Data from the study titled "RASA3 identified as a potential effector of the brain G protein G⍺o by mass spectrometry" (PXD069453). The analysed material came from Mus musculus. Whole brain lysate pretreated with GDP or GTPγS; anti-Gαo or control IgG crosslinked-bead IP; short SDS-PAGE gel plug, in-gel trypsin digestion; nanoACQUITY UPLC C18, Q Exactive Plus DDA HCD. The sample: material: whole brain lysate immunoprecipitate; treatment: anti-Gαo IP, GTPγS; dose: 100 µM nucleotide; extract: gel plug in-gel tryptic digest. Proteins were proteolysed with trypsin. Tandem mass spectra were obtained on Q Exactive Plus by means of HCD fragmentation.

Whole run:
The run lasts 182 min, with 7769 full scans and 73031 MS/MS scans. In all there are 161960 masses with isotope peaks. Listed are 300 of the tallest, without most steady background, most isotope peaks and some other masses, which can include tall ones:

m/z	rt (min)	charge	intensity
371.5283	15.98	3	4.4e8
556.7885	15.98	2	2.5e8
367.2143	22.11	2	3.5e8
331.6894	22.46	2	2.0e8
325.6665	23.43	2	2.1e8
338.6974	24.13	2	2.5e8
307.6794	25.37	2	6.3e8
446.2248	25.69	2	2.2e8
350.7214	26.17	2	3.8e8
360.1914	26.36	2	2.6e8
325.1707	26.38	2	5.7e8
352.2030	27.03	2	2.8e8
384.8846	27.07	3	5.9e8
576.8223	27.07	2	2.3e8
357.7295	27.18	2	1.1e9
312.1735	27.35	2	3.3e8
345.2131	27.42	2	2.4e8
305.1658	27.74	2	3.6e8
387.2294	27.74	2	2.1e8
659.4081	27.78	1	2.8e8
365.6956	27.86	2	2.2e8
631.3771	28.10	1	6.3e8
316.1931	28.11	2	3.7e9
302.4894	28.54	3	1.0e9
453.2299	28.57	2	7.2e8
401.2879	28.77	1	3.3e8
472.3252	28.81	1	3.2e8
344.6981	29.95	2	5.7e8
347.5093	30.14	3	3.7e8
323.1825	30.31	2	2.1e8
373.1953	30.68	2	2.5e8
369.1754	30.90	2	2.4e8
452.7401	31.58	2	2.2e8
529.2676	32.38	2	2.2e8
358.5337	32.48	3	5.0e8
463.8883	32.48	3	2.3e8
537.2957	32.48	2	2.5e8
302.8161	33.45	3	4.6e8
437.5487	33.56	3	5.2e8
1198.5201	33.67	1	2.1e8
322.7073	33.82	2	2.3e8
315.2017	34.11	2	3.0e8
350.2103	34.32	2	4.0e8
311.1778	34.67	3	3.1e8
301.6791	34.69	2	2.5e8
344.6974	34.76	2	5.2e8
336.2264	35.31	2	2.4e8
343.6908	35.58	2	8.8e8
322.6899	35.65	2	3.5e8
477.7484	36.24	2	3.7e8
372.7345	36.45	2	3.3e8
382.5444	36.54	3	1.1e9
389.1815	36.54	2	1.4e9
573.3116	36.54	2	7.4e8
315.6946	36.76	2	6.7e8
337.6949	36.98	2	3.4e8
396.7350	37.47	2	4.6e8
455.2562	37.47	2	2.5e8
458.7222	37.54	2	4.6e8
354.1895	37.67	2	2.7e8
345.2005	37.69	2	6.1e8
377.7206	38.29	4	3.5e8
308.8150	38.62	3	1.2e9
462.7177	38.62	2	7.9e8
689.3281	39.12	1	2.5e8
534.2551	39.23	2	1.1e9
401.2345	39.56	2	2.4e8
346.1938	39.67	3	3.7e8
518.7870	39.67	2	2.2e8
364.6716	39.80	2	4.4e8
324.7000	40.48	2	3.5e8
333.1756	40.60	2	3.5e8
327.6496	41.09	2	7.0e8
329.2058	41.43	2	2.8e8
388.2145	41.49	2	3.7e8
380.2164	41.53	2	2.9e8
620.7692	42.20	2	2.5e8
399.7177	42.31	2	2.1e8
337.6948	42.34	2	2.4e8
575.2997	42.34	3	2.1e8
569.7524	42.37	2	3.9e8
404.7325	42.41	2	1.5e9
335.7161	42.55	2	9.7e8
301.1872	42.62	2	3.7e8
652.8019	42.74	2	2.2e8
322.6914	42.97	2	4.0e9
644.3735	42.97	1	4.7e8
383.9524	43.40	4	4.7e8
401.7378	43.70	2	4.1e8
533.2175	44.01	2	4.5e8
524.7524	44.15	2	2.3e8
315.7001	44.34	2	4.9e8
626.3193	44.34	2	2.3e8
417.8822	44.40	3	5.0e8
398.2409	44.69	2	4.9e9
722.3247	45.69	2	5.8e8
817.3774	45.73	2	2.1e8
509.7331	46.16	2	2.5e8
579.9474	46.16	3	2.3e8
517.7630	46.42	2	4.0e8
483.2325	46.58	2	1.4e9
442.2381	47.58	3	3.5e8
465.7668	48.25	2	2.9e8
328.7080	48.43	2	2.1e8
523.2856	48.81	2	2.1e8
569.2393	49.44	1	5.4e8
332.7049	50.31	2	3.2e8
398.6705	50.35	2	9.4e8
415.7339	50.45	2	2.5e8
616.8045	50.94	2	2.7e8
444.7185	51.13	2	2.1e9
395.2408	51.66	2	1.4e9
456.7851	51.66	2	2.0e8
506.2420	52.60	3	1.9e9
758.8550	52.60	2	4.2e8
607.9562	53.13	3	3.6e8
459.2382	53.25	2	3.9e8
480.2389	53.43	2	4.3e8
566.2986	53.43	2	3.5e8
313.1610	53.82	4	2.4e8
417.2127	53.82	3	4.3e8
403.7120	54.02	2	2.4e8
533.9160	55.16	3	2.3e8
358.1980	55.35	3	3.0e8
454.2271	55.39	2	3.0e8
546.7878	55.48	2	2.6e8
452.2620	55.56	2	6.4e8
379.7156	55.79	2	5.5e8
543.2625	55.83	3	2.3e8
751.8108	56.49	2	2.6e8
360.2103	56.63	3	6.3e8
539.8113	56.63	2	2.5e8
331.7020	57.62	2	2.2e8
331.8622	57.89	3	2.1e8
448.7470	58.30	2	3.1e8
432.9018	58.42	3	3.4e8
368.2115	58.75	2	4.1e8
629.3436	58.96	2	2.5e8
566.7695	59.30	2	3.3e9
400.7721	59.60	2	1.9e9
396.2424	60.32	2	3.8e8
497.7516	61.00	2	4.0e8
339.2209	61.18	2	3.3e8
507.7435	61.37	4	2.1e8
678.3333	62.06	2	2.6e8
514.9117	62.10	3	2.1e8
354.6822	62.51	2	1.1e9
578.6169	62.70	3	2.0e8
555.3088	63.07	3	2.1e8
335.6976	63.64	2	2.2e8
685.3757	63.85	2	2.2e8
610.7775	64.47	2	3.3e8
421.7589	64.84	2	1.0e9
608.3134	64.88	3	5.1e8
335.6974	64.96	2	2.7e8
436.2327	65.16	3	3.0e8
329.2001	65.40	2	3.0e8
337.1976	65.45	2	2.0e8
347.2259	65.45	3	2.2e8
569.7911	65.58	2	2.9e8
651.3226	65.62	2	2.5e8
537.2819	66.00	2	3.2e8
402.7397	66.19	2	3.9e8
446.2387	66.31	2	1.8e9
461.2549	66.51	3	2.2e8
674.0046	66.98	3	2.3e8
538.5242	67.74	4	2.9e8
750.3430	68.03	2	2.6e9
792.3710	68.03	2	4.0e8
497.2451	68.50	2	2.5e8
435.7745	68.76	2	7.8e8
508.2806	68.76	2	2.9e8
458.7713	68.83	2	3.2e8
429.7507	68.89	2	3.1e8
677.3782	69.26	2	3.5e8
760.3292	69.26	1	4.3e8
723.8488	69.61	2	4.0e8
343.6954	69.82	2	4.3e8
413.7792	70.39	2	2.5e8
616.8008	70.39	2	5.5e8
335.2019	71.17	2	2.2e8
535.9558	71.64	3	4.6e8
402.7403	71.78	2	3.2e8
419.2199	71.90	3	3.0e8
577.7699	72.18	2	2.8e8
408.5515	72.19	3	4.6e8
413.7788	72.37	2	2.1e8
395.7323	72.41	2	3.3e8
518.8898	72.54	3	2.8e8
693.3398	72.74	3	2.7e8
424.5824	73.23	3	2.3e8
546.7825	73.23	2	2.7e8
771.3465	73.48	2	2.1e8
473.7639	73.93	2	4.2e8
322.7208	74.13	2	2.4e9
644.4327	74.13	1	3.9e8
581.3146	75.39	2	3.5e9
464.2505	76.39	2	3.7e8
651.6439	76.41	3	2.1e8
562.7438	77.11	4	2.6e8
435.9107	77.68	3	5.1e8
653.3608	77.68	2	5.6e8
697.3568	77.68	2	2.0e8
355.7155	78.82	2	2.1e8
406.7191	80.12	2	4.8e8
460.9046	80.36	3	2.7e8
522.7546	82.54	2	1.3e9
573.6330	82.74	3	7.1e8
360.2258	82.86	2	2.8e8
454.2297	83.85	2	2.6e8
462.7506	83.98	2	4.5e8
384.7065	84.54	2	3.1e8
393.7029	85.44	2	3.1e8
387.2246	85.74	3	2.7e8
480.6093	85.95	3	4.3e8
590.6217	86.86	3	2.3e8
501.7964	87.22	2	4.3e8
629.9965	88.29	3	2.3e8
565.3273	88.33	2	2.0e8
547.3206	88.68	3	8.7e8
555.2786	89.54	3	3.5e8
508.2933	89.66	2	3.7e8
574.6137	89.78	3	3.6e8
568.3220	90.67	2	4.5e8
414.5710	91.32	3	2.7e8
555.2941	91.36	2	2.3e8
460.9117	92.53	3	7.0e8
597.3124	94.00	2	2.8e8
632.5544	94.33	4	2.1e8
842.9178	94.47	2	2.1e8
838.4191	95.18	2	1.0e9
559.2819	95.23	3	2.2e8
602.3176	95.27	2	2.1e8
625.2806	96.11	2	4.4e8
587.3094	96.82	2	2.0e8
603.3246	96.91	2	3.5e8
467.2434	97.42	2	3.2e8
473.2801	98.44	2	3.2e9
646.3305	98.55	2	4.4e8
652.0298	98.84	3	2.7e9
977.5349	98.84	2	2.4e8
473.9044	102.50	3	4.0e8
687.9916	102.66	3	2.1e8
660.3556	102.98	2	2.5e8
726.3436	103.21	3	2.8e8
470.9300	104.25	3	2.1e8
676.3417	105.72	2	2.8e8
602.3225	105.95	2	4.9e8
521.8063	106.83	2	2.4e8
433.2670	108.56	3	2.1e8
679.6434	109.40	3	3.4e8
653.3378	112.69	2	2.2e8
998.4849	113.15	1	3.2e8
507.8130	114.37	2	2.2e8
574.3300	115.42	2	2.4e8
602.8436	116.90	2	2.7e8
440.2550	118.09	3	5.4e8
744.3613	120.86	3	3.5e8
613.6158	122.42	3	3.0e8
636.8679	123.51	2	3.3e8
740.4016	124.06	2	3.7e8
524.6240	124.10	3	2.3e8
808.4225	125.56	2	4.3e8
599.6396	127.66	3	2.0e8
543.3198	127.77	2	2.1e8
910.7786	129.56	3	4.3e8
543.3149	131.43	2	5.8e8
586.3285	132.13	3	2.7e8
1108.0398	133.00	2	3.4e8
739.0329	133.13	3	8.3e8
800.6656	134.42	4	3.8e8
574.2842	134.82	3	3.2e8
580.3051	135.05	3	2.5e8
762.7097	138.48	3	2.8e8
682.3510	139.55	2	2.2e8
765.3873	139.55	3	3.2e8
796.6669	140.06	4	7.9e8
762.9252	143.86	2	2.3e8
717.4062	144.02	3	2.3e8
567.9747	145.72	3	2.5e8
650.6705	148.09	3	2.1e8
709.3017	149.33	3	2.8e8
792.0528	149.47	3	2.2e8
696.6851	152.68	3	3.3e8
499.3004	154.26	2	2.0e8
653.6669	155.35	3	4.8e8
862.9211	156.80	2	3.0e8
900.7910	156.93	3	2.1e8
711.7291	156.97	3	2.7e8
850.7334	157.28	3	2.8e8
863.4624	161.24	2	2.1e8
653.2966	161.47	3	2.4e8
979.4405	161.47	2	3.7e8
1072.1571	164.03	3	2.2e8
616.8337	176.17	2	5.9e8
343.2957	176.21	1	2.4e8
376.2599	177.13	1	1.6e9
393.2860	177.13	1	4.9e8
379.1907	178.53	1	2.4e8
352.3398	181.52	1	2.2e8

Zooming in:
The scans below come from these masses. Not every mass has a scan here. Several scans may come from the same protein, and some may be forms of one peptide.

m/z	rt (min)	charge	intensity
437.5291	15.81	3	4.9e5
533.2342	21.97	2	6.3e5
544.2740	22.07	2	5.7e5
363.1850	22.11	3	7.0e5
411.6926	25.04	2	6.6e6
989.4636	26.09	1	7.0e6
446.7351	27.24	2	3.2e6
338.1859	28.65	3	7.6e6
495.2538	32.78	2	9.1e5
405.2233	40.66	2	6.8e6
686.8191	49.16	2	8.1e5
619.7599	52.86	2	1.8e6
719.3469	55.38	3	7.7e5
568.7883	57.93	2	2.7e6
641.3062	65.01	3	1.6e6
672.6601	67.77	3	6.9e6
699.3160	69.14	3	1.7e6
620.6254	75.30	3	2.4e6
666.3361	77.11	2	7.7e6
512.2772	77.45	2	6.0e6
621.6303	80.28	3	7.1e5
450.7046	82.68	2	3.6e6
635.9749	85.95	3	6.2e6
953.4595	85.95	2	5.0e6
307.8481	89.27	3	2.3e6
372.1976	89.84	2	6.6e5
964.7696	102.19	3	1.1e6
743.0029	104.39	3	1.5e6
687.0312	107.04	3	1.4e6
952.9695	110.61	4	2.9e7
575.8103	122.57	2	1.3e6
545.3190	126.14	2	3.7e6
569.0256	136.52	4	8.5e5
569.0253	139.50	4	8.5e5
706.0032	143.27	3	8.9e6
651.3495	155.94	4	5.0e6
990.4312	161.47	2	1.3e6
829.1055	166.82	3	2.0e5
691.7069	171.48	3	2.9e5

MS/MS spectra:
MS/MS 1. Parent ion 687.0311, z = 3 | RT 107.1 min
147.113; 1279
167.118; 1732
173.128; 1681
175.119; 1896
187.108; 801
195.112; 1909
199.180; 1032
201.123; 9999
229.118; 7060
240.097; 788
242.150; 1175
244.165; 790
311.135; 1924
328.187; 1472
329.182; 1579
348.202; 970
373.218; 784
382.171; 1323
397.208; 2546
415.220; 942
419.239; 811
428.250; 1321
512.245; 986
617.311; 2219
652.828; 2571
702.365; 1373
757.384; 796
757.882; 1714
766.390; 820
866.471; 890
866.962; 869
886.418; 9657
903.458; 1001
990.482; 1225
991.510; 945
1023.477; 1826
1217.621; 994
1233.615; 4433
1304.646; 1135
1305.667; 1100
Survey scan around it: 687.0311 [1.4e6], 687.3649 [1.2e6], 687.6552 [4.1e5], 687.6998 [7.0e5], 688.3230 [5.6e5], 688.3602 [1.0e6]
What it could be:
- DIVSLQVAPLHPC(cam)QQPTR, probability 0.99
Protein: F-box only protein 41 (Fbxo41, Q6NS60)
Fragment ions: {"175.119": "y1", "373.218": "y3", "886.418": "y7", "1023.477": "y8", "512.245": "y8(2+)", "1233.615": "y10", "617.311": "y10(2+)", "1304.646": "y11", "652.828": "y11(2+)", "702.365": "y12(2+)", "766.390": "y13(2+)", "229.118": "b2", "328.187": "b3", "415.220": "b4", "757.384": "y13-H2O(2+)", "757.882": "y13-NH3(2+)", "397.208": "b4-H2O", "201.123": "a2", "187.108": "internal VS", "242.150": "internal LQ", "329.182": "internal SLQ", "348.202": "internal PLH", "419.239": "internal APLH", "428.250": "internal VSLQ"}

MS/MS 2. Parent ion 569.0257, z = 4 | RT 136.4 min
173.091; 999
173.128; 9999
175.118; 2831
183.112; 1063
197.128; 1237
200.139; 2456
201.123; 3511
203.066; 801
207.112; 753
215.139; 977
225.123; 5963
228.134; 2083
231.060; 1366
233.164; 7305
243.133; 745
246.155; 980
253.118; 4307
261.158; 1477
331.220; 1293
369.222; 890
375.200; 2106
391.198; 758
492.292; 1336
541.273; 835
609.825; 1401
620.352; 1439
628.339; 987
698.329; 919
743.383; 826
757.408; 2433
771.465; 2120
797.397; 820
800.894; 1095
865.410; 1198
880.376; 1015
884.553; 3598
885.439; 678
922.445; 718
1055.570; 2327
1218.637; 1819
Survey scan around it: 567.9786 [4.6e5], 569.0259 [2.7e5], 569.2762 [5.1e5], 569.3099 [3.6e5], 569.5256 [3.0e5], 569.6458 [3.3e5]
What it could be:
- SIDDLEDQLYHQLEQN(deam)RR, probability 0.75
- SIDDLEDQLYHQLEQ(deam)NRR, probability 0.05
- SIDDLEDQLYHQ(deam)LEQNRR, probability 0.05
Positional isomers that this scan does not fully resolve.
Protein: Tropomyosin 1, alpha (Tpm1, E9Q452)
Fragment ions, taking the likeliest candidate: {"175.118": "y1", "331.220": "y2", "541.273": "y8(2+)", "743.383": "y11(2+)", "800.894": "y12(2+)", "865.410": "y13(2+)", "201.123": "b2", "183.112": "b2-H2O", "173.128": "a2"}

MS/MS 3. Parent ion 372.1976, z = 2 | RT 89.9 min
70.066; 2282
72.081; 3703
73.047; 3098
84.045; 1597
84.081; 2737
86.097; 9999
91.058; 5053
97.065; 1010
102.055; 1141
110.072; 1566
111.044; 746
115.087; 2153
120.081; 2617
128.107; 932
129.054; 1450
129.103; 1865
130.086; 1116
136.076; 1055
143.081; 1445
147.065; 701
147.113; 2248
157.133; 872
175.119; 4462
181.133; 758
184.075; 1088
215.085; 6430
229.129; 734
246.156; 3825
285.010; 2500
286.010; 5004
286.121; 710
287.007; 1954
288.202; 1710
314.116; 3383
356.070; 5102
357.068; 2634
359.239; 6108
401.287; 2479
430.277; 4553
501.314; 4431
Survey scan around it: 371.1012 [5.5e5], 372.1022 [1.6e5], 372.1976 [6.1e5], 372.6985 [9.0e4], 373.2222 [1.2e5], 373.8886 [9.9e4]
What it could be:
- C(pyrocam)VAALAR, probability 0.75
- anything else, probability 0.25
Protein: Cytosolic acyl coenzyme A thioester hydrolase (Acot7, Q91V12), if the peptide is right
Fragment ions: {"175.119": "y1", "246.156": "y2", "359.239": "y3", "430.277": "y4", "501.314": "y5", "314.116": "b3", "229.129": "y2-NH3", "215.085": "a2", "286.121": "a3", "115.087": "internal AA-CO", "143.081": "internal AA", "72.081": "imm. V", "86.097": "imm. L/I"}

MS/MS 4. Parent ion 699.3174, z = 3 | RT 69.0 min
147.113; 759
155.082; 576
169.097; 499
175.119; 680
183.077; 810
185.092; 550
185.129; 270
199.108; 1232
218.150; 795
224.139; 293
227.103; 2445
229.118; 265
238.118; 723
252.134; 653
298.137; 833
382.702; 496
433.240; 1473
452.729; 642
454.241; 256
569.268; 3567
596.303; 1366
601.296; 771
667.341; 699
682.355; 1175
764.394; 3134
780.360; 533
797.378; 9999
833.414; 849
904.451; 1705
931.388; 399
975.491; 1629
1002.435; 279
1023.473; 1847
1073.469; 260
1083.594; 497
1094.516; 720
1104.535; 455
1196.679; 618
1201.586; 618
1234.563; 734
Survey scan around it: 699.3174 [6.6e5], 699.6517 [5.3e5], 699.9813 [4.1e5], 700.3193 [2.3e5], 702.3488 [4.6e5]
What it could be:
- REPADLDPEAAS(ph)PAYSQAK, probability 0.99
Protein: Isoform 6 of Unconventional myosin-XVIIIa (Myo18a, Q9JMH9-6)
Fragment ions: {"147.113": "y1", "218.150": "y2", "433.240": "y4", "596.303": "y5", "667.341": "y6", "764.394": "y7", "382.702": "y7(2+)", "931.388": "y8", "1002.435": "y9", "1073.469": "y10", "454.241": "b4", "569.268": "b5", "682.355": "b6", "797.378": "b7", "1023.473": "b9", "1094.516": "b10", "833.414": "y8-H3PO4", "904.451": "y9-H3PO4", "452.729": "y9-H3PO4(2+)", "975.491": "y10-H3PO4", "1104.535": "y11-H3PO4", "1201.586": "y12-H3PO4", "601.296": "y12-H3PO4(2+)", "780.360": "b7-NH3", "1234.563": "b12-H3PO4", "169.097": "internal PA", "199.108": "internal EP-CO", "227.103": "internal EP", "229.118": "internal DL", "298.137": "internal EPA"}

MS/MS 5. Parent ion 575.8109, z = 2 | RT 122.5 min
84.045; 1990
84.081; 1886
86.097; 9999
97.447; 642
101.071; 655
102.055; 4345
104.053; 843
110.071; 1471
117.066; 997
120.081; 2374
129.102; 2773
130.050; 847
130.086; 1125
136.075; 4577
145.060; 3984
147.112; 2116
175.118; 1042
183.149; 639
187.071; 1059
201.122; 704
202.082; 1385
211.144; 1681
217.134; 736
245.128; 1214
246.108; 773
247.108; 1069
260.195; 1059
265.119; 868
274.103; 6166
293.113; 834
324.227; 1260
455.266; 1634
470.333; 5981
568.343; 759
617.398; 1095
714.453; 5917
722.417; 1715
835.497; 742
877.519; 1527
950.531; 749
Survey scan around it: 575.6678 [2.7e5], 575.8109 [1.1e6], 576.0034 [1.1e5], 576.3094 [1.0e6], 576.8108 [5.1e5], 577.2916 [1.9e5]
What it could be:
- SGEYPFPLIK, probability 0.99
Protein: Medium-chain specific acyl-CoA dehydrogenase, mitochondrial (Acadm, P45952)
Fragment ions: {"147.112": "y1", "260.195": "y2", "470.333": "y4", "617.398": "y5", "714.453": "y6", "877.519": "y7", "145.060": "b2", "274.103": "b3", "129.102": "y1-H2O", "130.086": "y1-NH3", "117.066": "a2", "246.108": "a3", "183.149": "internal PL-CO", "187.071": "internal GE", "211.144": "internal PL", "217.134": "internal PF-CO", "245.128": "internal PF", "265.119": "internal EY-CO", "293.113": "internal EY", "324.227": "internal PLI", "455.266": "internal PFPL", "84.045": "imm. E-H2O", "84.081": "imm. K-NH3", "86.097": "imm. L/I", "102.055": "imm. E", "120.081": "imm. F", "136.075": "imm. Y"}

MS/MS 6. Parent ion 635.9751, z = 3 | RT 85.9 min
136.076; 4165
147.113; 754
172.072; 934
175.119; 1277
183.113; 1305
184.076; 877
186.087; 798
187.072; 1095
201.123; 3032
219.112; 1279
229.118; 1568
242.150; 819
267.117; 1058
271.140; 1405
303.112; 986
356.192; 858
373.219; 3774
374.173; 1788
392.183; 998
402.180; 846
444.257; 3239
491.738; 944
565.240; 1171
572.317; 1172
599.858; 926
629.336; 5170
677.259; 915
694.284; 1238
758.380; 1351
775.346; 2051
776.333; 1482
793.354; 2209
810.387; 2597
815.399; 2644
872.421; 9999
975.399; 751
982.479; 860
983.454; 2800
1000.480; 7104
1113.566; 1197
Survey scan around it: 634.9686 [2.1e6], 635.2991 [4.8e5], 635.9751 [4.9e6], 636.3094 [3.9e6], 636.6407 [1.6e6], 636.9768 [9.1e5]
What it could be:
- EVYMGNVIQGGEGQAPTR, probability 0.99
Protein: Acetyl-CoA acetyltransferase, mitochondrial (Acat1, Q8QZT1)
Fragment ions: {"175.119": "y1", "373.219": "y3", "444.257": "y4", "572.317": "y5", "629.336": "y6", "758.380": "y7", "815.399": "y8", "872.421": "y9", "1000.480": "y10", "1113.566": "y11", "229.118": "b2", "392.183": "b3", "694.284": "b6", "793.354": "b7", "356.192": "y3-NH3", "982.479": "y10-H2O", "983.454": "y10-NH3", "491.738": "y10-H2O(2+)", "374.173": "b3-H2O", "677.259": "b6-NH3", "775.346": "b7-H2O", "776.333": "b7-NH3", "201.123": "a2", "172.072": "internal GN", "186.087": "internal QG", "187.072": "internal GE", "242.150": "internal IQ", "271.140": "internal GNV", "303.112": "internal MGN", "402.180": "internal MGNV", "136.076": "imm. Y"}

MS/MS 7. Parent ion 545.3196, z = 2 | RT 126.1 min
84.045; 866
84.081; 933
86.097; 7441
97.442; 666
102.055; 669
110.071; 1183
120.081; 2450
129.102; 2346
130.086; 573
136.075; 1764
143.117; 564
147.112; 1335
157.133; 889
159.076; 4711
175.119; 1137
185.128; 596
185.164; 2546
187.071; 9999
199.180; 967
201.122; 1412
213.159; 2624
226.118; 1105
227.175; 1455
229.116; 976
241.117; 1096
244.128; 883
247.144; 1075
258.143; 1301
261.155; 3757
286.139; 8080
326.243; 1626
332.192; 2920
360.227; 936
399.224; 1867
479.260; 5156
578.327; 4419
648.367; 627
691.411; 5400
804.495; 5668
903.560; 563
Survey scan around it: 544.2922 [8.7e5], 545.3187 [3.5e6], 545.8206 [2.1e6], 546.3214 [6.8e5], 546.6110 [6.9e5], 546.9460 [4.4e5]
What it could be:
- DAVLLVFANK, probability 0.99
Protein: ADP-ribosylation factor 1 (Arf1, P84078) (or a close relative)
Fragment ions: {"147.112": "y1", "261.155": "y2", "332.192": "y3", "479.260": "y4", "578.327": "y5", "691.411": "y6", "804.495": "y7", "903.560": "y8", "187.071": "b2", "286.139": "b3", "399.224": "b4", "129.102": "y1-H2O", "130.086": "y1-NH3", "244.128": "y2-NH3", "159.076": "a2", "258.143": "a3", "185.164": "internal VL-CO", "199.180": "internal LL-CO", "213.159": "internal VL", "227.175": "internal LL", "247.144": "internal VF", "326.243": "internal VLL", "360.227": "internal LVF", "84.081": "imm. K-NH3", "86.097": "imm. L/I", "120.081": "imm. F"}

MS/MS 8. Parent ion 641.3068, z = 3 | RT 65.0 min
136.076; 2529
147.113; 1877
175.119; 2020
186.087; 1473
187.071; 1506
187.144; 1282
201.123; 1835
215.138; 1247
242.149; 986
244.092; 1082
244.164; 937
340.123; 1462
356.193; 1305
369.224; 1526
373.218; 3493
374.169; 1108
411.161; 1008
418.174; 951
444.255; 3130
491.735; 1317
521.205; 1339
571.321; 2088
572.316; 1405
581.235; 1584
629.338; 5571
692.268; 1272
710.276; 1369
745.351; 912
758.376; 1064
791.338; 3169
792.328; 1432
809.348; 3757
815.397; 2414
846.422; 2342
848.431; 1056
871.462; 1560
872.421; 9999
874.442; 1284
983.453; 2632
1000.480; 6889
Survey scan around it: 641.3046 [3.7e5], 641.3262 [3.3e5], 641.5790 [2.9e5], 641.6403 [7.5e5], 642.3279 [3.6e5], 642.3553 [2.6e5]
Compared with scan 6, this peptide measures about 16.00 Da heavier. The peaks in common include that scan's y3, y4, y5, y6, y7, y8, y9 and y10. Moved by the same mass: scan 6's b6 to 710.276, b7 to 809.348.
What it could be:
- EVYM(ox)GNVIQGGEGQAPTR, probability 0.99
Protein: Acetyl-CoA acetyltransferase, mitochondrial (Acat1, Q8QZT1)
Fragment ions: {"175.119": "y1", "373.218": "y3", "444.255": "y4", "572.316": "y5", "629.338": "y6", "758.376": "y7", "815.397": "y8", "872.421": "y9", "1000.480": "y10", "710.276": "b6", "809.348": "b7", "356.193": "y3-NH3", "983.453": "y10-NH3", "491.735": "y10-H2O(2+)", "374.169": "b3-H2O", "521.205": "b4-H2O", "692.268": "b6-H2O", "745.351": "b7-CH4SO", "791.338": "b7-H2O", "792.328": "b7-NH3", "201.123": "a2", "186.087": "internal QG", "187.071": "internal GE", "242.149": "internal IQ", "244.092": "internal GGE", "418.174": "internal M(ox)GNV", "136.076": "imm. Y"}

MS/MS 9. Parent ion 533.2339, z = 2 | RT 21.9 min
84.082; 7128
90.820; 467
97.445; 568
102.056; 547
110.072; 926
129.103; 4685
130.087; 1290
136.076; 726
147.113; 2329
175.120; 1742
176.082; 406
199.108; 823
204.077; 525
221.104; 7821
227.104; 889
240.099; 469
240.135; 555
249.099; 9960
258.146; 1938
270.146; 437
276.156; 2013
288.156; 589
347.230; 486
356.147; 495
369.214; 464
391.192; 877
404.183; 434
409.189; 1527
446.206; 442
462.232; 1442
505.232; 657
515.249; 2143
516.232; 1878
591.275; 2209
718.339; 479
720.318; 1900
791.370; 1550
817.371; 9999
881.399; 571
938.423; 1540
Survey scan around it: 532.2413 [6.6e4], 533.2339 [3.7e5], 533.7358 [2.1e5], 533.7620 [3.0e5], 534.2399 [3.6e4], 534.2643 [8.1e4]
What it could be:
- (pyro)-QHPEEASER, probability 0.99
Protein: Tight junction protein 1 (Tjp1, P39447)
Fragment ions: {"175.120": "y1", "391.192": "y3", "462.232": "y4", "591.275": "y5", "720.318": "y6", "817.371": "y7", "409.189": "y7(2+)", "249.099": "b2", "221.104": "a2", "199.108": "internal PE-CO", "227.104": "internal PE", "356.147": "internal PEE", "102.056": "imm. E", "110.072": "imm. H"}

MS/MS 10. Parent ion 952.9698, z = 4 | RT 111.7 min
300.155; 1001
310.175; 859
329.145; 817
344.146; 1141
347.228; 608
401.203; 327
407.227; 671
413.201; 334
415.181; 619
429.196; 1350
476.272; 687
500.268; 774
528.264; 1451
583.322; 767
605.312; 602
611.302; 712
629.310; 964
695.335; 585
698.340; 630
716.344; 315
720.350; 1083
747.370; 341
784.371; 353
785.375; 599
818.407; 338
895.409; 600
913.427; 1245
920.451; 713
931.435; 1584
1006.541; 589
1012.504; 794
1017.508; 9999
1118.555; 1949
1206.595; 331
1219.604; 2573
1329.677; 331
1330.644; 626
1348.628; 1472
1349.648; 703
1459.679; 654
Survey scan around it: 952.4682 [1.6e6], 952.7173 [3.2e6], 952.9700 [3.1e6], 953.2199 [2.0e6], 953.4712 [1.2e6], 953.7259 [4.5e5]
What it could be: unknown

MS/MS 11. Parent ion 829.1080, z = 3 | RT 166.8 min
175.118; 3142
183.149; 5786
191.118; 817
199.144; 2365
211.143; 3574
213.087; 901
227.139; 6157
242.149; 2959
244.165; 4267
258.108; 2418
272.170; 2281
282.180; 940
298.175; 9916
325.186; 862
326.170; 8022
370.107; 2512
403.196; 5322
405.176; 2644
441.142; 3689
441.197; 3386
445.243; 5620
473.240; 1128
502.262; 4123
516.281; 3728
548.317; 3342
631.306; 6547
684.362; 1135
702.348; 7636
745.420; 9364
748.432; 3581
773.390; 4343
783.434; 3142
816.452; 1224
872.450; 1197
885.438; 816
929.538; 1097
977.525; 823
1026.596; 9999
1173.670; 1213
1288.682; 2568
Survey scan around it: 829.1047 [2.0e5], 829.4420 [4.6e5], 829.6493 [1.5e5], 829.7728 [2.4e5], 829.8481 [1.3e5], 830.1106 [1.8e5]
What it could be:
- (ac)-IAAFADAAVDPIDFPLAPAYAVPK, probability 0.90
Protein: Acetyl-CoA acetyltransferase, mitochondrial (Acat1, Q8QZT1)
Fragment ions: {"244.165": "y2", "745.420": "y7", "816.452": "y8", "929.538": "y9", "1026.596": "y10", "1173.670": "y11", "1288.682": "y12", "227.139": "b2", "298.175": "b3", "445.243": "b4", "516.281": "b5", "631.306": "b6", "702.348": "b7", "773.390": "b8", "872.450": "b9", "199.144": "a2", "183.149": "internal PI-CO", "211.143": "internal PI", "213.087": "internal DP", "242.149": "internal AAV", "258.108": "internal ADA", "282.180": "internal PLA", "326.170": "internal DPI", "403.196": "internal APAY", "405.176": "internal AFAD", "441.197": "internal DPID", "473.240": "internal PIDF", "502.262": "internal PAYAV"}

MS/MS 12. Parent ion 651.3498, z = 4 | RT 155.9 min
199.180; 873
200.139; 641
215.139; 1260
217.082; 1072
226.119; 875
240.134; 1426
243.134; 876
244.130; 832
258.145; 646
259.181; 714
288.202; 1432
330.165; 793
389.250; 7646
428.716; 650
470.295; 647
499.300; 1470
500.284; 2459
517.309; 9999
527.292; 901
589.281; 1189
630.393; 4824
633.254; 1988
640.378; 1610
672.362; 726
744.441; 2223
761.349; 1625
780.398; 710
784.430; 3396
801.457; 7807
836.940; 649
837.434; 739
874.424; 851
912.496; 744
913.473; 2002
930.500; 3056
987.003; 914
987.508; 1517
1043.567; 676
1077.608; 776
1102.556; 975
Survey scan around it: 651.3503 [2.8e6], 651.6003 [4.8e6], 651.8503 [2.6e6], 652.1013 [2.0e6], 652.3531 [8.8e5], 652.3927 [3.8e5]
What it could be: unknown

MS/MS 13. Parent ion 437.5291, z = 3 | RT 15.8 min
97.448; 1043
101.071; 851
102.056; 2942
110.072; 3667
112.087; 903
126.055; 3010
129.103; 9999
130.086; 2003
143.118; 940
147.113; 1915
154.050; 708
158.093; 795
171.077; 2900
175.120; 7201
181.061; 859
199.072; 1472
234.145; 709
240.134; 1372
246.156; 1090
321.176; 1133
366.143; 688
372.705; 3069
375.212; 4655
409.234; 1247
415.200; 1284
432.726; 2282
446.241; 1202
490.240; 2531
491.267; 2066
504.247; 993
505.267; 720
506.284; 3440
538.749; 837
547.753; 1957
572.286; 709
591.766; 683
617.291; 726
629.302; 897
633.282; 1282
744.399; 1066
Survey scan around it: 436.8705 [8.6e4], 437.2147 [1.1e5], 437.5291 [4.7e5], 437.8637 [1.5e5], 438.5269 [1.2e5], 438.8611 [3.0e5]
What it could be:
- ESDDDSRPPHR, probability 0.99
Protein: Microtubule cross-linking factor 3 (Mtcl3, Q6NZL0)
Fragment ions: {"175.120": "y1", "409.234": "y3", "506.284": "y4", "375.212": "y6(2+)", "432.726": "y7(2+)", "490.240": "y8(2+)", "547.753": "y9(2+)", "158.093": "y1-NH3", "538.749": "y9-H2O(2+)", "199.072": "b2-H2O", "102.056": "a1", "110.072": "imm. H", "112.087": "imm. R-NH3"}

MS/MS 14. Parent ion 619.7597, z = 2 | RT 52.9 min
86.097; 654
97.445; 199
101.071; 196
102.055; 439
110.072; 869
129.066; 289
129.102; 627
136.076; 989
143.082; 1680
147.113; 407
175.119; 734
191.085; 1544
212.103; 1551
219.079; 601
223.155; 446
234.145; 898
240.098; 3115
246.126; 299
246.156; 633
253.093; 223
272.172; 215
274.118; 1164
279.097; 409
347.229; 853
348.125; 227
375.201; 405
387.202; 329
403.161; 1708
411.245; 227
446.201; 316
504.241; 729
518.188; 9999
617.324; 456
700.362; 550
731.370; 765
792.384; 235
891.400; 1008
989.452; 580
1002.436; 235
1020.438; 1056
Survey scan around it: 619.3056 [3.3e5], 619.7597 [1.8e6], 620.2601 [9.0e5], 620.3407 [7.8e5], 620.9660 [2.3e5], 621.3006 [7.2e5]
What it could be:
- SMEC(cam)NLEEAR, probability 0.99
Protein: Homer protein homolog 3 (Homer3, Q99JP6)
Fragment ions: {"175.119": "y1", "246.156": "y2", "375.201": "y3", "504.241": "y4", "617.324": "y5", "731.370": "y6", "891.400": "y7", "446.201": "y7(2+)", "1020.438": "y8", "219.079": "b2", "348.125": "b3", "1002.436": "y8-H2O", "191.085": "a2", "86.097": "imm. L/I", "102.055": "imm. E"}

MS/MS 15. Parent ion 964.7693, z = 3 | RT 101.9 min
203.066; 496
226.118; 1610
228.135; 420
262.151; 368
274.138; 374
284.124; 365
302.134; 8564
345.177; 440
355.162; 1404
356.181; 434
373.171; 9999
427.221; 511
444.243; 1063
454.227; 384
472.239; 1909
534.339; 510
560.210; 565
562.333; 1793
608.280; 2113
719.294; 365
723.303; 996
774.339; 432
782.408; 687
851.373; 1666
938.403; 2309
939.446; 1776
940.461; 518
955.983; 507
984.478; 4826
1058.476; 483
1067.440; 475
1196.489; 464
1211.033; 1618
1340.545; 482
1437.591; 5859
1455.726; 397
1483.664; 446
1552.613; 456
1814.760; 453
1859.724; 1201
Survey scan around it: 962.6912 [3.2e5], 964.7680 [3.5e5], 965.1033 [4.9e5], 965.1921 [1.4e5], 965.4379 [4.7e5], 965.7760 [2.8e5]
What it could be:
- SDVAVPLTLHGYSDPGSEESGADC(cam)SVSR, probability 0.99
Protein: MAP6 domain-containing protein 1 (Map6d1, Q14BB9)
Fragment ions: {"262.151": "y2", "608.280": "y5", "723.303": "y6", "851.373": "y8", "938.403": "y9", "1067.440": "y10", "1196.489": "y11", "1340.545": "y13", "1437.591": "y14", "719.294": "y14(2+)", "1552.613": "y15", "1859.724": "y18", "1211.033": "y23(2+)", "203.066": "b2", "302.134": "b3", "373.171": "b4", "472.239": "b5", "1455.726": "b14", "284.124": "b3-H2O", "355.162": "b4-H2O", "454.227": "b5-H2O", "274.138": "a3", "345.177": "a4", "444.243": "a5", "562.333": "internal PLTLH"}

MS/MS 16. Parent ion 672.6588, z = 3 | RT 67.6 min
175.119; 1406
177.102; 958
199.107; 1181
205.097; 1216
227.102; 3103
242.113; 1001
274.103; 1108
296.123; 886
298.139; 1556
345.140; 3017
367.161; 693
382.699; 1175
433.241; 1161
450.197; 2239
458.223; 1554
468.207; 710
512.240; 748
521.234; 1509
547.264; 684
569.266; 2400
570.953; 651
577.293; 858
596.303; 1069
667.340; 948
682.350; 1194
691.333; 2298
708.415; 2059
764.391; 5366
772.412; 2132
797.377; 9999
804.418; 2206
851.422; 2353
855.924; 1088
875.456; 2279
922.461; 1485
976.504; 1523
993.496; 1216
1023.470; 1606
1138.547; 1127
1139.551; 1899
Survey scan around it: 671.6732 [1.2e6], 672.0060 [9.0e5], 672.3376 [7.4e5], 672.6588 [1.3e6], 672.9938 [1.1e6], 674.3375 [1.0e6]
Against scan 4, the neutral mass is about 79.98 Da lighter. Shared peaks include scan 4's b6, b7, b9, y4, y5, y6, y7 and y7(2+). Moved by the same mass: scan 4's y8 to 851.422, y9 to 922.461, y10 to 993.496.
What it could be:
- REPADLDPEAASPAYSQAK, probability 0.99
Protein: Isoform 6 of Unconventional myosin-XVIIIa (Myo18a, Q9JMH9-6)
Fragment ions: {"433.241": "y4", "596.303": "y5", "667.340": "y6", "764.391": "y7", "382.699": "y7(2+)", "851.422": "y8", "922.461": "y9", "993.496": "y10", "569.266": "b5", "682.350": "b6", "797.377": "b7", "1023.470": "b9", "512.240": "b9(2+)", "199.107": "internal EP-CO", "227.102": "internal EP", "298.139": "internal EPA", "450.197": "internal AYSQ"}

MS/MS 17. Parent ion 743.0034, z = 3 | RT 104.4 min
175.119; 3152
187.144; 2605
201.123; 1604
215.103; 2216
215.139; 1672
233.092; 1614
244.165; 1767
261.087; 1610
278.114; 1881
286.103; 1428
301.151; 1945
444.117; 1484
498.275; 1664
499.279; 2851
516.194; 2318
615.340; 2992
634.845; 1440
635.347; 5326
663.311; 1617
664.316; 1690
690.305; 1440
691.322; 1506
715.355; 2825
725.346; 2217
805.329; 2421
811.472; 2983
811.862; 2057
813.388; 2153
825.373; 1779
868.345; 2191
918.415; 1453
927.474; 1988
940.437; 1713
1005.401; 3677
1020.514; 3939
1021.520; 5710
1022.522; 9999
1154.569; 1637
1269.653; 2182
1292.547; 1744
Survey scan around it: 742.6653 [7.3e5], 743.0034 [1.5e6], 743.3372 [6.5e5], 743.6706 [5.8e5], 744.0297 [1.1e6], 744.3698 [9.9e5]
What it could be:
- YNNTISELSSLHDDDSNFR, probability 0.90
Protein: Immunoglobulin-like domain-containing receptor 2 (Ildr2, B5TVM2)
Fragment ions: {"175.119": "y1", "868.345": "y7", "1005.401": "y8", "1292.547": "y11", "918.415": "y16(2+)", "278.114": "b2", "261.087": "b2-NH3", "805.329": "b7-NH3"}

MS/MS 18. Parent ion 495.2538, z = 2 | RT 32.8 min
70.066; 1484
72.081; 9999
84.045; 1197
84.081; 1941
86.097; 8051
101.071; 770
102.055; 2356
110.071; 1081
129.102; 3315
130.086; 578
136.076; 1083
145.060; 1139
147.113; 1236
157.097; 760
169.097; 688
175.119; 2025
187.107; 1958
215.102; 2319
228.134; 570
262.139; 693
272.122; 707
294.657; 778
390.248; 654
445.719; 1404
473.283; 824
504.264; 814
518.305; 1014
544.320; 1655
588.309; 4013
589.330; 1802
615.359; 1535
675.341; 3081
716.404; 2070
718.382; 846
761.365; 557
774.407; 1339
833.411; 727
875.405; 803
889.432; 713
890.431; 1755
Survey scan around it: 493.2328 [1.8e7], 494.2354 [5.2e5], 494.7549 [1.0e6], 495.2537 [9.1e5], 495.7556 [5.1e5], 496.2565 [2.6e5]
What it could be:
- SGETAANIAR, probability 0.99
Protein: Adhesion G protein-coupled receptor L3 (Adgrl3, Q80TS3)
Fragment ions: {"175.119": "y1", "473.283": "y4", "544.320": "y5", "615.359": "y6", "716.404": "y7", "145.060": "b2", "84.045": "imm. E-H2O", "86.097": "imm. L/I", "102.055": "imm. E"}

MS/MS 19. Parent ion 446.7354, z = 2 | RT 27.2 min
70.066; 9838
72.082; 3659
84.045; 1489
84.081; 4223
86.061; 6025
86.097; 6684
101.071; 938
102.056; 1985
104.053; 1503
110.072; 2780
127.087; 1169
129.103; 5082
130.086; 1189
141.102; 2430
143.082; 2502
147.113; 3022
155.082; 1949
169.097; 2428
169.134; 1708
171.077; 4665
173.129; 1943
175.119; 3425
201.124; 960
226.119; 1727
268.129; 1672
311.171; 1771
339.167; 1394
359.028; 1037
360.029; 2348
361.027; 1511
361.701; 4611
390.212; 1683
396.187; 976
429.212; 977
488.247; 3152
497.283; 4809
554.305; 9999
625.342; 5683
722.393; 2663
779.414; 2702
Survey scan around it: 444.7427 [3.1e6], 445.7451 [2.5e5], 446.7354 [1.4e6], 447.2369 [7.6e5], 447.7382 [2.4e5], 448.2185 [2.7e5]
What it could be:
- PGPSGPQPR, probability 0.95
Protein: Syntaxin-12 (Stx12, Q9ER00)
Fragment ions: {"175.119": "y1", "497.283": "y4", "554.305": "y5", "155.082": "b2", "339.167": "b4", "396.187": "b5", "127.087": "a2", "311.171": "a4", "70.066": "imm. P", "84.045": "imm. Q-NH3", "101.071": "imm. Q"}

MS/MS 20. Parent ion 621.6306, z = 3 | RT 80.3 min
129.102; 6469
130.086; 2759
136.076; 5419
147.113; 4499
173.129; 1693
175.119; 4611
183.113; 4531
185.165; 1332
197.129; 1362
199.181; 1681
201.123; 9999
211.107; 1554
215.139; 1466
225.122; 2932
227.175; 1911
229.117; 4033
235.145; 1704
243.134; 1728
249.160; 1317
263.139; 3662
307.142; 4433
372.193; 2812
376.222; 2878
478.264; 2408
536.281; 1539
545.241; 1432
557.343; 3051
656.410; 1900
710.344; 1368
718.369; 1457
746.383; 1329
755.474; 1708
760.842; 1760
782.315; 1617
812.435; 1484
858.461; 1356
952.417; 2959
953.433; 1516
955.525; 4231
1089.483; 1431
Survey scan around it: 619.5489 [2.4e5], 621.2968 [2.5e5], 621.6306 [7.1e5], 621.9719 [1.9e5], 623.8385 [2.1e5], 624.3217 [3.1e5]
What it could be:
- EVLSGVTSHGLSC(cam)EVC(cam)K selected as M+1, probability 0.90
Protein: Diacylglycerol kinase delta (Dgkd, E9PUQ8)
Fragment ions: {"147.113": "y1", "307.142": "y2", "782.315": "y6", "952.417": "y8", "1089.483": "y9", "545.241": "y9(2+)", "760.842": "y14(2+)", "229.117": "b2", "129.102": "y1-H2O", "130.086": "y1-NH3", "211.107": "b2-H2O", "201.123": "a2"}

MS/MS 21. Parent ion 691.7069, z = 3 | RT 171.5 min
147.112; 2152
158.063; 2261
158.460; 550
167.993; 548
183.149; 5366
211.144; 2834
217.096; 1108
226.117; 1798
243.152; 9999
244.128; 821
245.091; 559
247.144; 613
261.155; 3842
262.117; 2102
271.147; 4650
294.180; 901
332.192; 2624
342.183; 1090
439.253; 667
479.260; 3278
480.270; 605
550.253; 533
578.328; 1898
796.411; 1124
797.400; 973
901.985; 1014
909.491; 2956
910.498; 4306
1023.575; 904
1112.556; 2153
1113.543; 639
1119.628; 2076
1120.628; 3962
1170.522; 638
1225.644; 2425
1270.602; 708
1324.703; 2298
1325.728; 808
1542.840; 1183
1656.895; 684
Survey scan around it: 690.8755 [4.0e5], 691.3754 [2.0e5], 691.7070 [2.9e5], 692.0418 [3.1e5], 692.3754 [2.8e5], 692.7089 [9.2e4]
Relative to scan 7, this peptide measures about 983.47 Da heavier. Shared peaks include scan 7's y1, y2, y3, y4 and y5.
What it could be:
- (+26)-MLAEDELRDAVLLVFANK, probability 0.90
Protein: ADP-ribosylation factor 1 (Arf1, P84078) (or a close relative)
Fragment ions: {"147.112": "y1", "261.155": "y2", "332.192": "y3", "479.260": "y4", "578.328": "y5", "901.985": "y16(2+)", "158.063": "b1", "271.147": "b2", "342.183": "b3", "550.253": "b9(2+)", "244.128": "y2-NH3", "243.152": "a2", "247.144": "internal VF"}

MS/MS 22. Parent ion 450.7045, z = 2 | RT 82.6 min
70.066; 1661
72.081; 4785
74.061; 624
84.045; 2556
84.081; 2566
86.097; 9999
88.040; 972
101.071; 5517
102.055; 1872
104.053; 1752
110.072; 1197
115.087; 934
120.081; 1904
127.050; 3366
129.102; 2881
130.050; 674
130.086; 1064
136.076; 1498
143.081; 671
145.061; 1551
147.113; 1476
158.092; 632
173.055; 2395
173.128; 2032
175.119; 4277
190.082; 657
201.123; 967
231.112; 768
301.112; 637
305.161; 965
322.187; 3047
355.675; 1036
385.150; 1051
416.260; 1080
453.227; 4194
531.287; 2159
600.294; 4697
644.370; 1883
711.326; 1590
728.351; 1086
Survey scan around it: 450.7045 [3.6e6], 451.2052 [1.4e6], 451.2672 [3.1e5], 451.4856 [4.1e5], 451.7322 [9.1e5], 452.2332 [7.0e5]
What it could be:
- GDQFMFR, probability 0.99
Protein: Calcium/calmodulin-dependent protein kinase type IV (Camk4, P08414)
Fragment ions: {"175.119": "y1", "322.187": "y2", "453.227": "y3", "600.294": "y4", "728.351": "y5", "173.055": "b2", "301.112": "b3", "158.092": "y1-NH3", "305.161": "y2-NH3", "711.326": "y5-NH3", "145.061": "a2", "84.045": "imm. Q-NH3", "88.040": "imm. D", "101.071": "imm. Q", "104.053": "imm. M", "120.081": "imm. F"}

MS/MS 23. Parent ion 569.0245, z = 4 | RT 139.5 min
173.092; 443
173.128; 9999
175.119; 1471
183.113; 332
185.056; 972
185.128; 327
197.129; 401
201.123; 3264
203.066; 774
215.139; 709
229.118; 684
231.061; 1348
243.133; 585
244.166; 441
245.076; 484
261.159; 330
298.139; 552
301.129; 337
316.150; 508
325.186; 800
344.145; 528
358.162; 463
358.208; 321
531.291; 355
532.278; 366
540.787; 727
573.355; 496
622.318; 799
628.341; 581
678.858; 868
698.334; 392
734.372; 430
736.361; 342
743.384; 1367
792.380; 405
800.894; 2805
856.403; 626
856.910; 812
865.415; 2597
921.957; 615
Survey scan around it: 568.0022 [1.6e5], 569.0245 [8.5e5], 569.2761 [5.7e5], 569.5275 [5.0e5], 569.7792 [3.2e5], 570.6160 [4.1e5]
What it could be:
- SIDDLEDQ(deam)LYHQLEQNRR, probability 0.99
Protein: Tropomyosin 1, alpha (Tpm1, E9Q452)
Fragment ions: {"175.119": "y1", "540.787": "y8(2+)", "622.318": "y9(2+)", "678.858": "y10(2+)", "743.384": "y11(2+)", "800.894": "y12(2+)", "865.415": "y13(2+)", "921.957": "y14(2+)", "201.123": "b2", "316.150": "b3", "532.278": "y8-NH3(2+)", "734.372": "y11-H2O(2+)", "792.380": "y12-NH3(2+)", "856.403": "y13-H2O(2+)", "856.910": "y13-NH3(2+)", "183.113": "b2-H2O", "298.139": "b3-H2O", "173.128": "a2", "203.066": "internal DD-CO", "215.139": "internal LE-CO", "229.118": "internal ID", "231.061": "internal DD", "243.133": "internal LE", "245.076": "internal ED", "301.129": "internal YH", "344.145": "internal IDD", "358.162": "internal DLE"}

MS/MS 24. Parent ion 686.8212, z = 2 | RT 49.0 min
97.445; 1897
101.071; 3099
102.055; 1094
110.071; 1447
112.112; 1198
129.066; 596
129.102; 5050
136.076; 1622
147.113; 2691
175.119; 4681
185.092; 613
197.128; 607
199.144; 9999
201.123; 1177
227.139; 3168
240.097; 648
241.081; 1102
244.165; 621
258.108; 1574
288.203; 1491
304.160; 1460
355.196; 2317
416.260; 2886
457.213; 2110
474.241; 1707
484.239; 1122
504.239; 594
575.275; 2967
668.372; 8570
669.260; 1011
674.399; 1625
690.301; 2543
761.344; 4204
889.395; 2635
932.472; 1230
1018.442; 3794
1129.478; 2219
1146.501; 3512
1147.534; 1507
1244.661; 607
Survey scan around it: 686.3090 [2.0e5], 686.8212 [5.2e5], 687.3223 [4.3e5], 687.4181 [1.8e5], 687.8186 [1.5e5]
What it could be:
- (+26)-SLQEQADAAEER, probability 0.75
- anything else, probability 0.25
Protein: Tropomyosin 1, alpha (Tpm1, E9Q455), if the peptide is right
Fragment ions: {"175.119": "y1", "304.160": "y2", "504.239": "y4", "575.275": "y5", "690.301": "y6", "761.344": "y7", "889.395": "y8", "1018.442": "y9", "1146.501": "y10", "227.139": "b2", "355.196": "b3", "484.239": "b4", "1129.478": "y10-NH3", "199.144": "a2", "240.097": "internal QE-H2O", "258.108": "internal QE", "101.071": "imm. Q", "102.055": "imm. E"}

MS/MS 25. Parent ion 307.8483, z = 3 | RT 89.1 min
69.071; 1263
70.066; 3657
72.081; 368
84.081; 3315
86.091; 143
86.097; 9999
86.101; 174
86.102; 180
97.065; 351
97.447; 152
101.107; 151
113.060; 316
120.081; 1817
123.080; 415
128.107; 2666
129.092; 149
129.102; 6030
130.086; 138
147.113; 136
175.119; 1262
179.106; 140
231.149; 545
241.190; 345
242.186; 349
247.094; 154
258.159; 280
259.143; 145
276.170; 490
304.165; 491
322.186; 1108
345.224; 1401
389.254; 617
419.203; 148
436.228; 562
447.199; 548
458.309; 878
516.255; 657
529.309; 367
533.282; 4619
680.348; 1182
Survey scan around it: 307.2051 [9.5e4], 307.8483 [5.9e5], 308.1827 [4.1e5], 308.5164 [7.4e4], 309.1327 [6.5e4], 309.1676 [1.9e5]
What it could be:
- IKFPNFR, probability 0.99
Protein: MICOS complex subunit MIC13 (Micos13, Q8R404)
Fragment ions: {"175.119": "y1", "322.186": "y2", "436.228": "y3", "533.282": "y4", "680.348": "y5", "242.186": "b2", "389.254": "b3", "419.203": "y3-NH3", "516.255": "y4-NH3", "276.170": "internal KF", "70.066": "imm. P", "84.081": "imm. K-NH3", "86.097": "imm. L/I", "101.107": "imm. K", "120.081": "imm. F"}

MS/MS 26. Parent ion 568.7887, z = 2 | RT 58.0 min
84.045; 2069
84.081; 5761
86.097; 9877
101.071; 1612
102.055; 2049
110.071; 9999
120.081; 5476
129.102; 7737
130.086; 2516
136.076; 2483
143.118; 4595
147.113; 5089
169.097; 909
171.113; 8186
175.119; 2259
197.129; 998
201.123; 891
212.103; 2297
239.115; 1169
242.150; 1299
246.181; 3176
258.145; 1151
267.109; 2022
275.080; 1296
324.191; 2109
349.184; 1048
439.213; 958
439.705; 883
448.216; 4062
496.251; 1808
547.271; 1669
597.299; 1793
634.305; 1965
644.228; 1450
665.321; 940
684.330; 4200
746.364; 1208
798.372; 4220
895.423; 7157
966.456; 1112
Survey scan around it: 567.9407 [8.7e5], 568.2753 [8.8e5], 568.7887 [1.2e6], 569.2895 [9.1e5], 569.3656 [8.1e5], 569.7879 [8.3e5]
What it could be:
- GLAPNSTFSSR, probability 0.99
Protein: 480-kDa ankyrinG (Ank3, W6PPR4)
Fragment ions: {"175.119": "y1", "349.184": "y3", "496.251": "y4", "597.299": "y5", "684.330": "y6", "798.372": "y7", "895.423": "y8", "448.216": "y8(2+)", "966.456": "y9", "171.113": "b2", "242.150": "b3", "439.213": "y8-H2O(2+)", "439.705": "y8-NH3(2+)", "143.118": "a2", "169.097": "internal AP", "212.103": "internal PN", "86.097": "imm. L/I", "120.081": "imm. F"}

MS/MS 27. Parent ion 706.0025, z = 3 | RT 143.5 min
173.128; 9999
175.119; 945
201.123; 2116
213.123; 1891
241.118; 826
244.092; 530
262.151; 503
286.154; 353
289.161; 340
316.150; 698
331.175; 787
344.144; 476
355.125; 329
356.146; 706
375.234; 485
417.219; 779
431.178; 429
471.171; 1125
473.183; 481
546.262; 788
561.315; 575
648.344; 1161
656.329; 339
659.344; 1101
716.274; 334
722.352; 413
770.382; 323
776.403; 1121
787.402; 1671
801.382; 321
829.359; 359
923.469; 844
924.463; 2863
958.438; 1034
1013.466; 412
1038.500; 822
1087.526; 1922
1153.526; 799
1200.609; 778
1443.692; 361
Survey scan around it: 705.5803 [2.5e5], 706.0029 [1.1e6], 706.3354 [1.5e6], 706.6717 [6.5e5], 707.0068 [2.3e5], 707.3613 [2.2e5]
Compared with scan 23, the neutral mass is about 157.08 Da lighter. The peaks in common include that scan's b2, b3 and y1. Shifted by that mass, divided by the ion's charge: that scan's y12(2+) to 722.352 (y11(2+) here).
What it could be:
- SIDDLEDQLYHQLEQNR, probability 0.99
Protein: Tropomyosin 1, alpha (Tpm1, E9Q452)
Fragment ions: {"175.119": "y1", "289.161": "y2", "417.219": "y3", "546.262": "y4", "659.344": "y5", "787.402": "y6", "924.463": "y7", "1087.526": "y8", "1200.609": "y9", "1443.692": "y11", "722.352": "y11(2+)", "958.438": "y15(2+)", "201.123": "b2", "316.150": "b3", "431.178": "b4", "770.382": "y6-NH3", "656.329": "y10-NH3(2+)", "173.128": "a2", "244.092": "internal DQ", "344.144": "internal IDD", "473.183": "internal DDLE"}

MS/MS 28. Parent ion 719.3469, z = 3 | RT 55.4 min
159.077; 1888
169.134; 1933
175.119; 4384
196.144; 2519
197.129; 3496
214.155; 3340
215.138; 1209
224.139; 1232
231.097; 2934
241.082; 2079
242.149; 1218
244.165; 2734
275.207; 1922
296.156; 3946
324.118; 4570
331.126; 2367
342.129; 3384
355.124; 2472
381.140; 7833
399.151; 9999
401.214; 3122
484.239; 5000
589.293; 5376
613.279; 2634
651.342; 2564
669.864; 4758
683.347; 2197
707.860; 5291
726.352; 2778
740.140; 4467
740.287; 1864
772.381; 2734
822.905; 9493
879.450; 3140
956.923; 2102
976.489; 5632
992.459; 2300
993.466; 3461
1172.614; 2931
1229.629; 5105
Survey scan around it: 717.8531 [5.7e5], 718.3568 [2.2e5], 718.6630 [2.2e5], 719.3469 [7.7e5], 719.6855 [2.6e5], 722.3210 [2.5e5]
What it could be:
- (pyro)-QETGITEGQGPVGEEEEKKK, probability 0.99
Protein: Density-regulated protein (Denr, Q9CQJ6)
Fragment ions: {"275.207": "y2", "976.489": "y8", "1172.614": "y10", "1229.629": "y11", "707.860": "y13(2+)", "772.381": "y14(2+)", "822.905": "y15(2+)", "879.450": "y16(2+)", "241.082": "b2", "342.129": "b3", "399.151": "b4", "613.279": "b6", "324.118": "b3-H2O", "381.140": "b4-H2O", "159.077": "internal TG", "169.134": "internal PV-CO", "197.129": "internal PV", "215.138": "internal IT", "231.097": "internal ET"}

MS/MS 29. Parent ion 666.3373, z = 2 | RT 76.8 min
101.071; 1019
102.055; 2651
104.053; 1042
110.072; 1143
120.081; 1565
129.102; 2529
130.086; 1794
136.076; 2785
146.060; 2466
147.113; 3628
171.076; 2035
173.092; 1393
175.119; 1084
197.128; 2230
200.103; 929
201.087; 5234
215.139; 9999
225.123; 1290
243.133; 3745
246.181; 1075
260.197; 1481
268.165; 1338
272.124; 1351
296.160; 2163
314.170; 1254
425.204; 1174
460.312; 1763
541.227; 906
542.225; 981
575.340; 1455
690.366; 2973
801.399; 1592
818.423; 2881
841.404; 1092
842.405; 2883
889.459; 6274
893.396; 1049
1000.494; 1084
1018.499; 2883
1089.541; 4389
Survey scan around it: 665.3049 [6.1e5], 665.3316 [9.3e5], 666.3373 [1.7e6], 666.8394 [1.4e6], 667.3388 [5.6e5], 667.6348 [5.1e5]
What it could be:
- ELAEAQDDSILK, probability 0.99
Protein: ATP synthase F(0) complex subunit e, mitochondrial (Atp5me, Q06185)
Fragment ions: {"147.113": "y1", "260.197": "y2", "460.312": "y4", "575.340": "y5", "690.366": "y6", "818.423": "y7", "889.459": "y8", "1018.499": "y9", "1089.541": "y10", "243.133": "b2", "314.170": "b3", "129.102": "y1-H2O", "130.086": "y1-NH3", "801.399": "y7-NH3", "1000.494": "y9-H2O", "225.123": "b2-H2O", "296.160": "b3-H2O", "425.204": "b4-H2O", "102.055": "a1", "215.139": "a2", "173.092": "internal AE-CO", "200.103": "internal AQ", "201.087": "internal AE", "272.124": "internal AEA", "101.071": "imm. Q"}

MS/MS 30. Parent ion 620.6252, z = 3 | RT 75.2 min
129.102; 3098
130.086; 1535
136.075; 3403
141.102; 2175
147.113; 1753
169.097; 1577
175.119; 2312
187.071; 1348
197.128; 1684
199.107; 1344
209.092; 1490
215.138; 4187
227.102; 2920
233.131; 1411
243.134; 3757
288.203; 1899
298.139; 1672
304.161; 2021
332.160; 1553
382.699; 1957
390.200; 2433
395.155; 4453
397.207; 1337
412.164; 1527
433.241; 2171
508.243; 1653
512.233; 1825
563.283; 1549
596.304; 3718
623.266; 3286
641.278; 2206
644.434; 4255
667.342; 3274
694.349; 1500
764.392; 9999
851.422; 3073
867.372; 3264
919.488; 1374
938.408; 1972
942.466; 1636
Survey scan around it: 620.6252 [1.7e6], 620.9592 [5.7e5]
Compared with scan 16, the neutral mass is about 156.10 Da lighter. The peaks in common include scan 16's y4, y5, y6, y7, y7(2+) and y8. Moved by the same mass: scan 16's b7 to 641.278 (b6 here), b9 to 867.372 (b8 here).
What it could be:
- EPADLDPEAASPAYSQAK, probability 0.99
Protein: Isoform 6 of Unconventional myosin-XVIIIa (Myo18a, Q9JMH9-6)
Fragment ions: {"147.113": "y1", "433.241": "y4", "596.304": "y5", "667.342": "y6", "764.392": "y7", "382.699": "y7(2+)", "851.422": "y8", "227.102": "b2", "298.139": "b3", "641.278": "b6", "867.372": "b8", "938.408": "b9", "129.102": "y1-H2O", "130.086": "y1-NH3", "209.092": "b2-H2O", "395.155": "b4-H2O", "508.243": "b5-H2O", "623.266": "b6-H2O", "199.107": "a2", "141.102": "internal PA-CO", "169.097": "internal PA", "187.071": "internal AD", "332.160": "internal PAY", "397.207": "internal PADL", "512.233": "internal PADLD", "136.075": "imm. Y"}

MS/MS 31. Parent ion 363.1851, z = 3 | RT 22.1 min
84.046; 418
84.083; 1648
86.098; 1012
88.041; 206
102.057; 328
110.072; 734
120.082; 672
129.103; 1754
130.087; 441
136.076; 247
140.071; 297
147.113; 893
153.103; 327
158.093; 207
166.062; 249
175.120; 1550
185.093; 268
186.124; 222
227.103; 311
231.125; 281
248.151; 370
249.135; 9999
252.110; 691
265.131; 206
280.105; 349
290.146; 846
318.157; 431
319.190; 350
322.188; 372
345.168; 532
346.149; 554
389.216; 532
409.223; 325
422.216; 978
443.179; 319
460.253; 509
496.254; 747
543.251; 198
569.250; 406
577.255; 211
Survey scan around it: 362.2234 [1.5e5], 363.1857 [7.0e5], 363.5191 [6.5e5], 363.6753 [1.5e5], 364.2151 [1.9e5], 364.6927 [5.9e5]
What it could be:
- GKPETDAVDR, probability 0.90
Protein: Tight junction protein 1 (Tjp1, P39447)
Fragment ions: {"175.120": "y1", "290.146": "y2", "389.216": "y3", "460.253": "y4", "186.124": "b2", "158.093": "y1-NH3", "102.057": "imm. E"}

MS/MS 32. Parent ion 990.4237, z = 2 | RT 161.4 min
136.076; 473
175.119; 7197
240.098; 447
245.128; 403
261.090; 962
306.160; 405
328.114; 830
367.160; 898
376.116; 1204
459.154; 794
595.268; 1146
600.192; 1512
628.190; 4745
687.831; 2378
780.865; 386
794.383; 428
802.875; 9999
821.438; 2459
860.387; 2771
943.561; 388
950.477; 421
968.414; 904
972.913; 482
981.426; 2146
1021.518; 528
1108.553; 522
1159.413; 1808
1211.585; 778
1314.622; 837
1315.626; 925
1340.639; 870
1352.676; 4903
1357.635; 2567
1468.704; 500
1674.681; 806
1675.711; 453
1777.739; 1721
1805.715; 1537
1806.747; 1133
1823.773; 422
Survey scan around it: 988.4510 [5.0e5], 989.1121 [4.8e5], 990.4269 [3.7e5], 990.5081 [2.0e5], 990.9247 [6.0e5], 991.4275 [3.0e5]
What it could be: unknown

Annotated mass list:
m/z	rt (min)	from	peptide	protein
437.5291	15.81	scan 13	ESDDDSRPPHR	Mtcl3
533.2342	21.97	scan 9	(pyro)-QHPEEASER	Tjp1
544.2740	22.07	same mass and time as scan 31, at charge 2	GKPETDAVDR	Tjp1
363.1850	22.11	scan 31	GKPETDAVDR	Tjp1
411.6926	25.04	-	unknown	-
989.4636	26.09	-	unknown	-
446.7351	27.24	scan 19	PGPSGPQPR	Stx12
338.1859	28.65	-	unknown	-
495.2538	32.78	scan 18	SGETAANIAR	Adgrl3
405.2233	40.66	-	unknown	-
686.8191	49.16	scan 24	(+26)-SLQEQADAAEER (uncertain)	Tpm1, if the peptide is right
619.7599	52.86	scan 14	SMEC(cam)NLEEAR	Homer3
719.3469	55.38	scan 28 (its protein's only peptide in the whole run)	(pyro)-QETGITEGQGPVGEEEEKKK	Denr (rests on one peptide)
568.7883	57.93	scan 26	GLAPNSTFSSR	Ank3
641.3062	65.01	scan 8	EVYM(ox)GNVIQGGEGQAPTR	Acat1
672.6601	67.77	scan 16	REPADLDPEAASPAYSQAK	Myo18a
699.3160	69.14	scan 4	REPADLDPEAAS(ph)PAYSQAK	Myo18a
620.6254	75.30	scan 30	EPADLDPEAASPAYSQAK	Myo18a
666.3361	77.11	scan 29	ELAEAQDDSILK	Atp5me
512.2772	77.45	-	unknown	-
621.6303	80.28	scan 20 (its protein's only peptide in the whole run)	EVLSGVTSHGLSC(cam)EVC(cam)K selected as M+1	Dgkd (rests on one peptide)
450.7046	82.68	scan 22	GDQFMFR	Camk4
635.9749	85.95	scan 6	EVYMGNVIQGGEGQAPTR	Acat1
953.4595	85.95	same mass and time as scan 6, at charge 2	EVYMGNVIQGGEGQAPTR	Acat1
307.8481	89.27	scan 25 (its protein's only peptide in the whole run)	IKFPNFR	Micos13 (rests on one peptide)
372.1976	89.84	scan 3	C(pyrocam)VAALAR (uncertain)	Acot7, if the peptide is right
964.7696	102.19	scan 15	SDVAVPLTLHGYSDPGSEESGADC(cam)SVSR	Map6d1
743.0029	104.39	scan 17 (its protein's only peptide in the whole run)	YNNTISELSSLHDDDSNFR	Ildr2 (rests on one peptide)
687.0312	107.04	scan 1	DIVSLQVAPLHPC(cam)QQPTR	Fbxo41
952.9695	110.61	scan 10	unknown	-
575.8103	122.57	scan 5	SGEYPFPLIK	Acadm
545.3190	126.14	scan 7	DAVLLVFANK	Arf1 (or a close relative)
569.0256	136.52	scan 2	SIDDLEDQLYHQLEQN(deam)RR (site uncertain)	Tpm1
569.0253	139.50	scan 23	SIDDLEDQ(deam)LYHQLEQNRR	Tpm1
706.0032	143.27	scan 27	SIDDLEDQLYHQLEQNR	Tpm1
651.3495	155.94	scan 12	unknown	-
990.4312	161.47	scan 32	unknown	-
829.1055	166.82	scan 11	(ac)-IAAFADAAVDPIDFPLAPAYAVPK	Acat1
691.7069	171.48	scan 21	(+26)-MLAEDELRDAVLLVFANK	Arf1 (or a close relative)

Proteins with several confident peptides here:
- Scans 2, 23 and 27: 2 peptides of Tropomyosin 1, alpha (Tpm1, E9Q452). These scans cover residues 252-269 of its 281 residues.
- Scans 4, 16 and 30: 2 peptides of Isoform 6 of Unconventional myosin-XVIIIa (Myo18a, Q9JMH9-6). These scans cover residues 329-347 of its 2062 residues.
- Scans 6, 8 and 11: 2 peptides of Acetyl-CoA acetyltransferase, mitochondrial (Acat1, Q8QZT1). These scans cover residues 85-102 and 309-332 of its 424 residues.
- Scans 7 and 21: 2 peptides of ADP-ribosylation factor 1 (Arf1, P84078). These scans cover residues 110-127 of its 181 residues. Each could also come from a close relative.
- Scans 9 and 31: 2 peptides of Tight junction protein 1 (Tjp1, P39447). These scans cover residues 1117-1125 and 1401-1410 of its 1745 residues.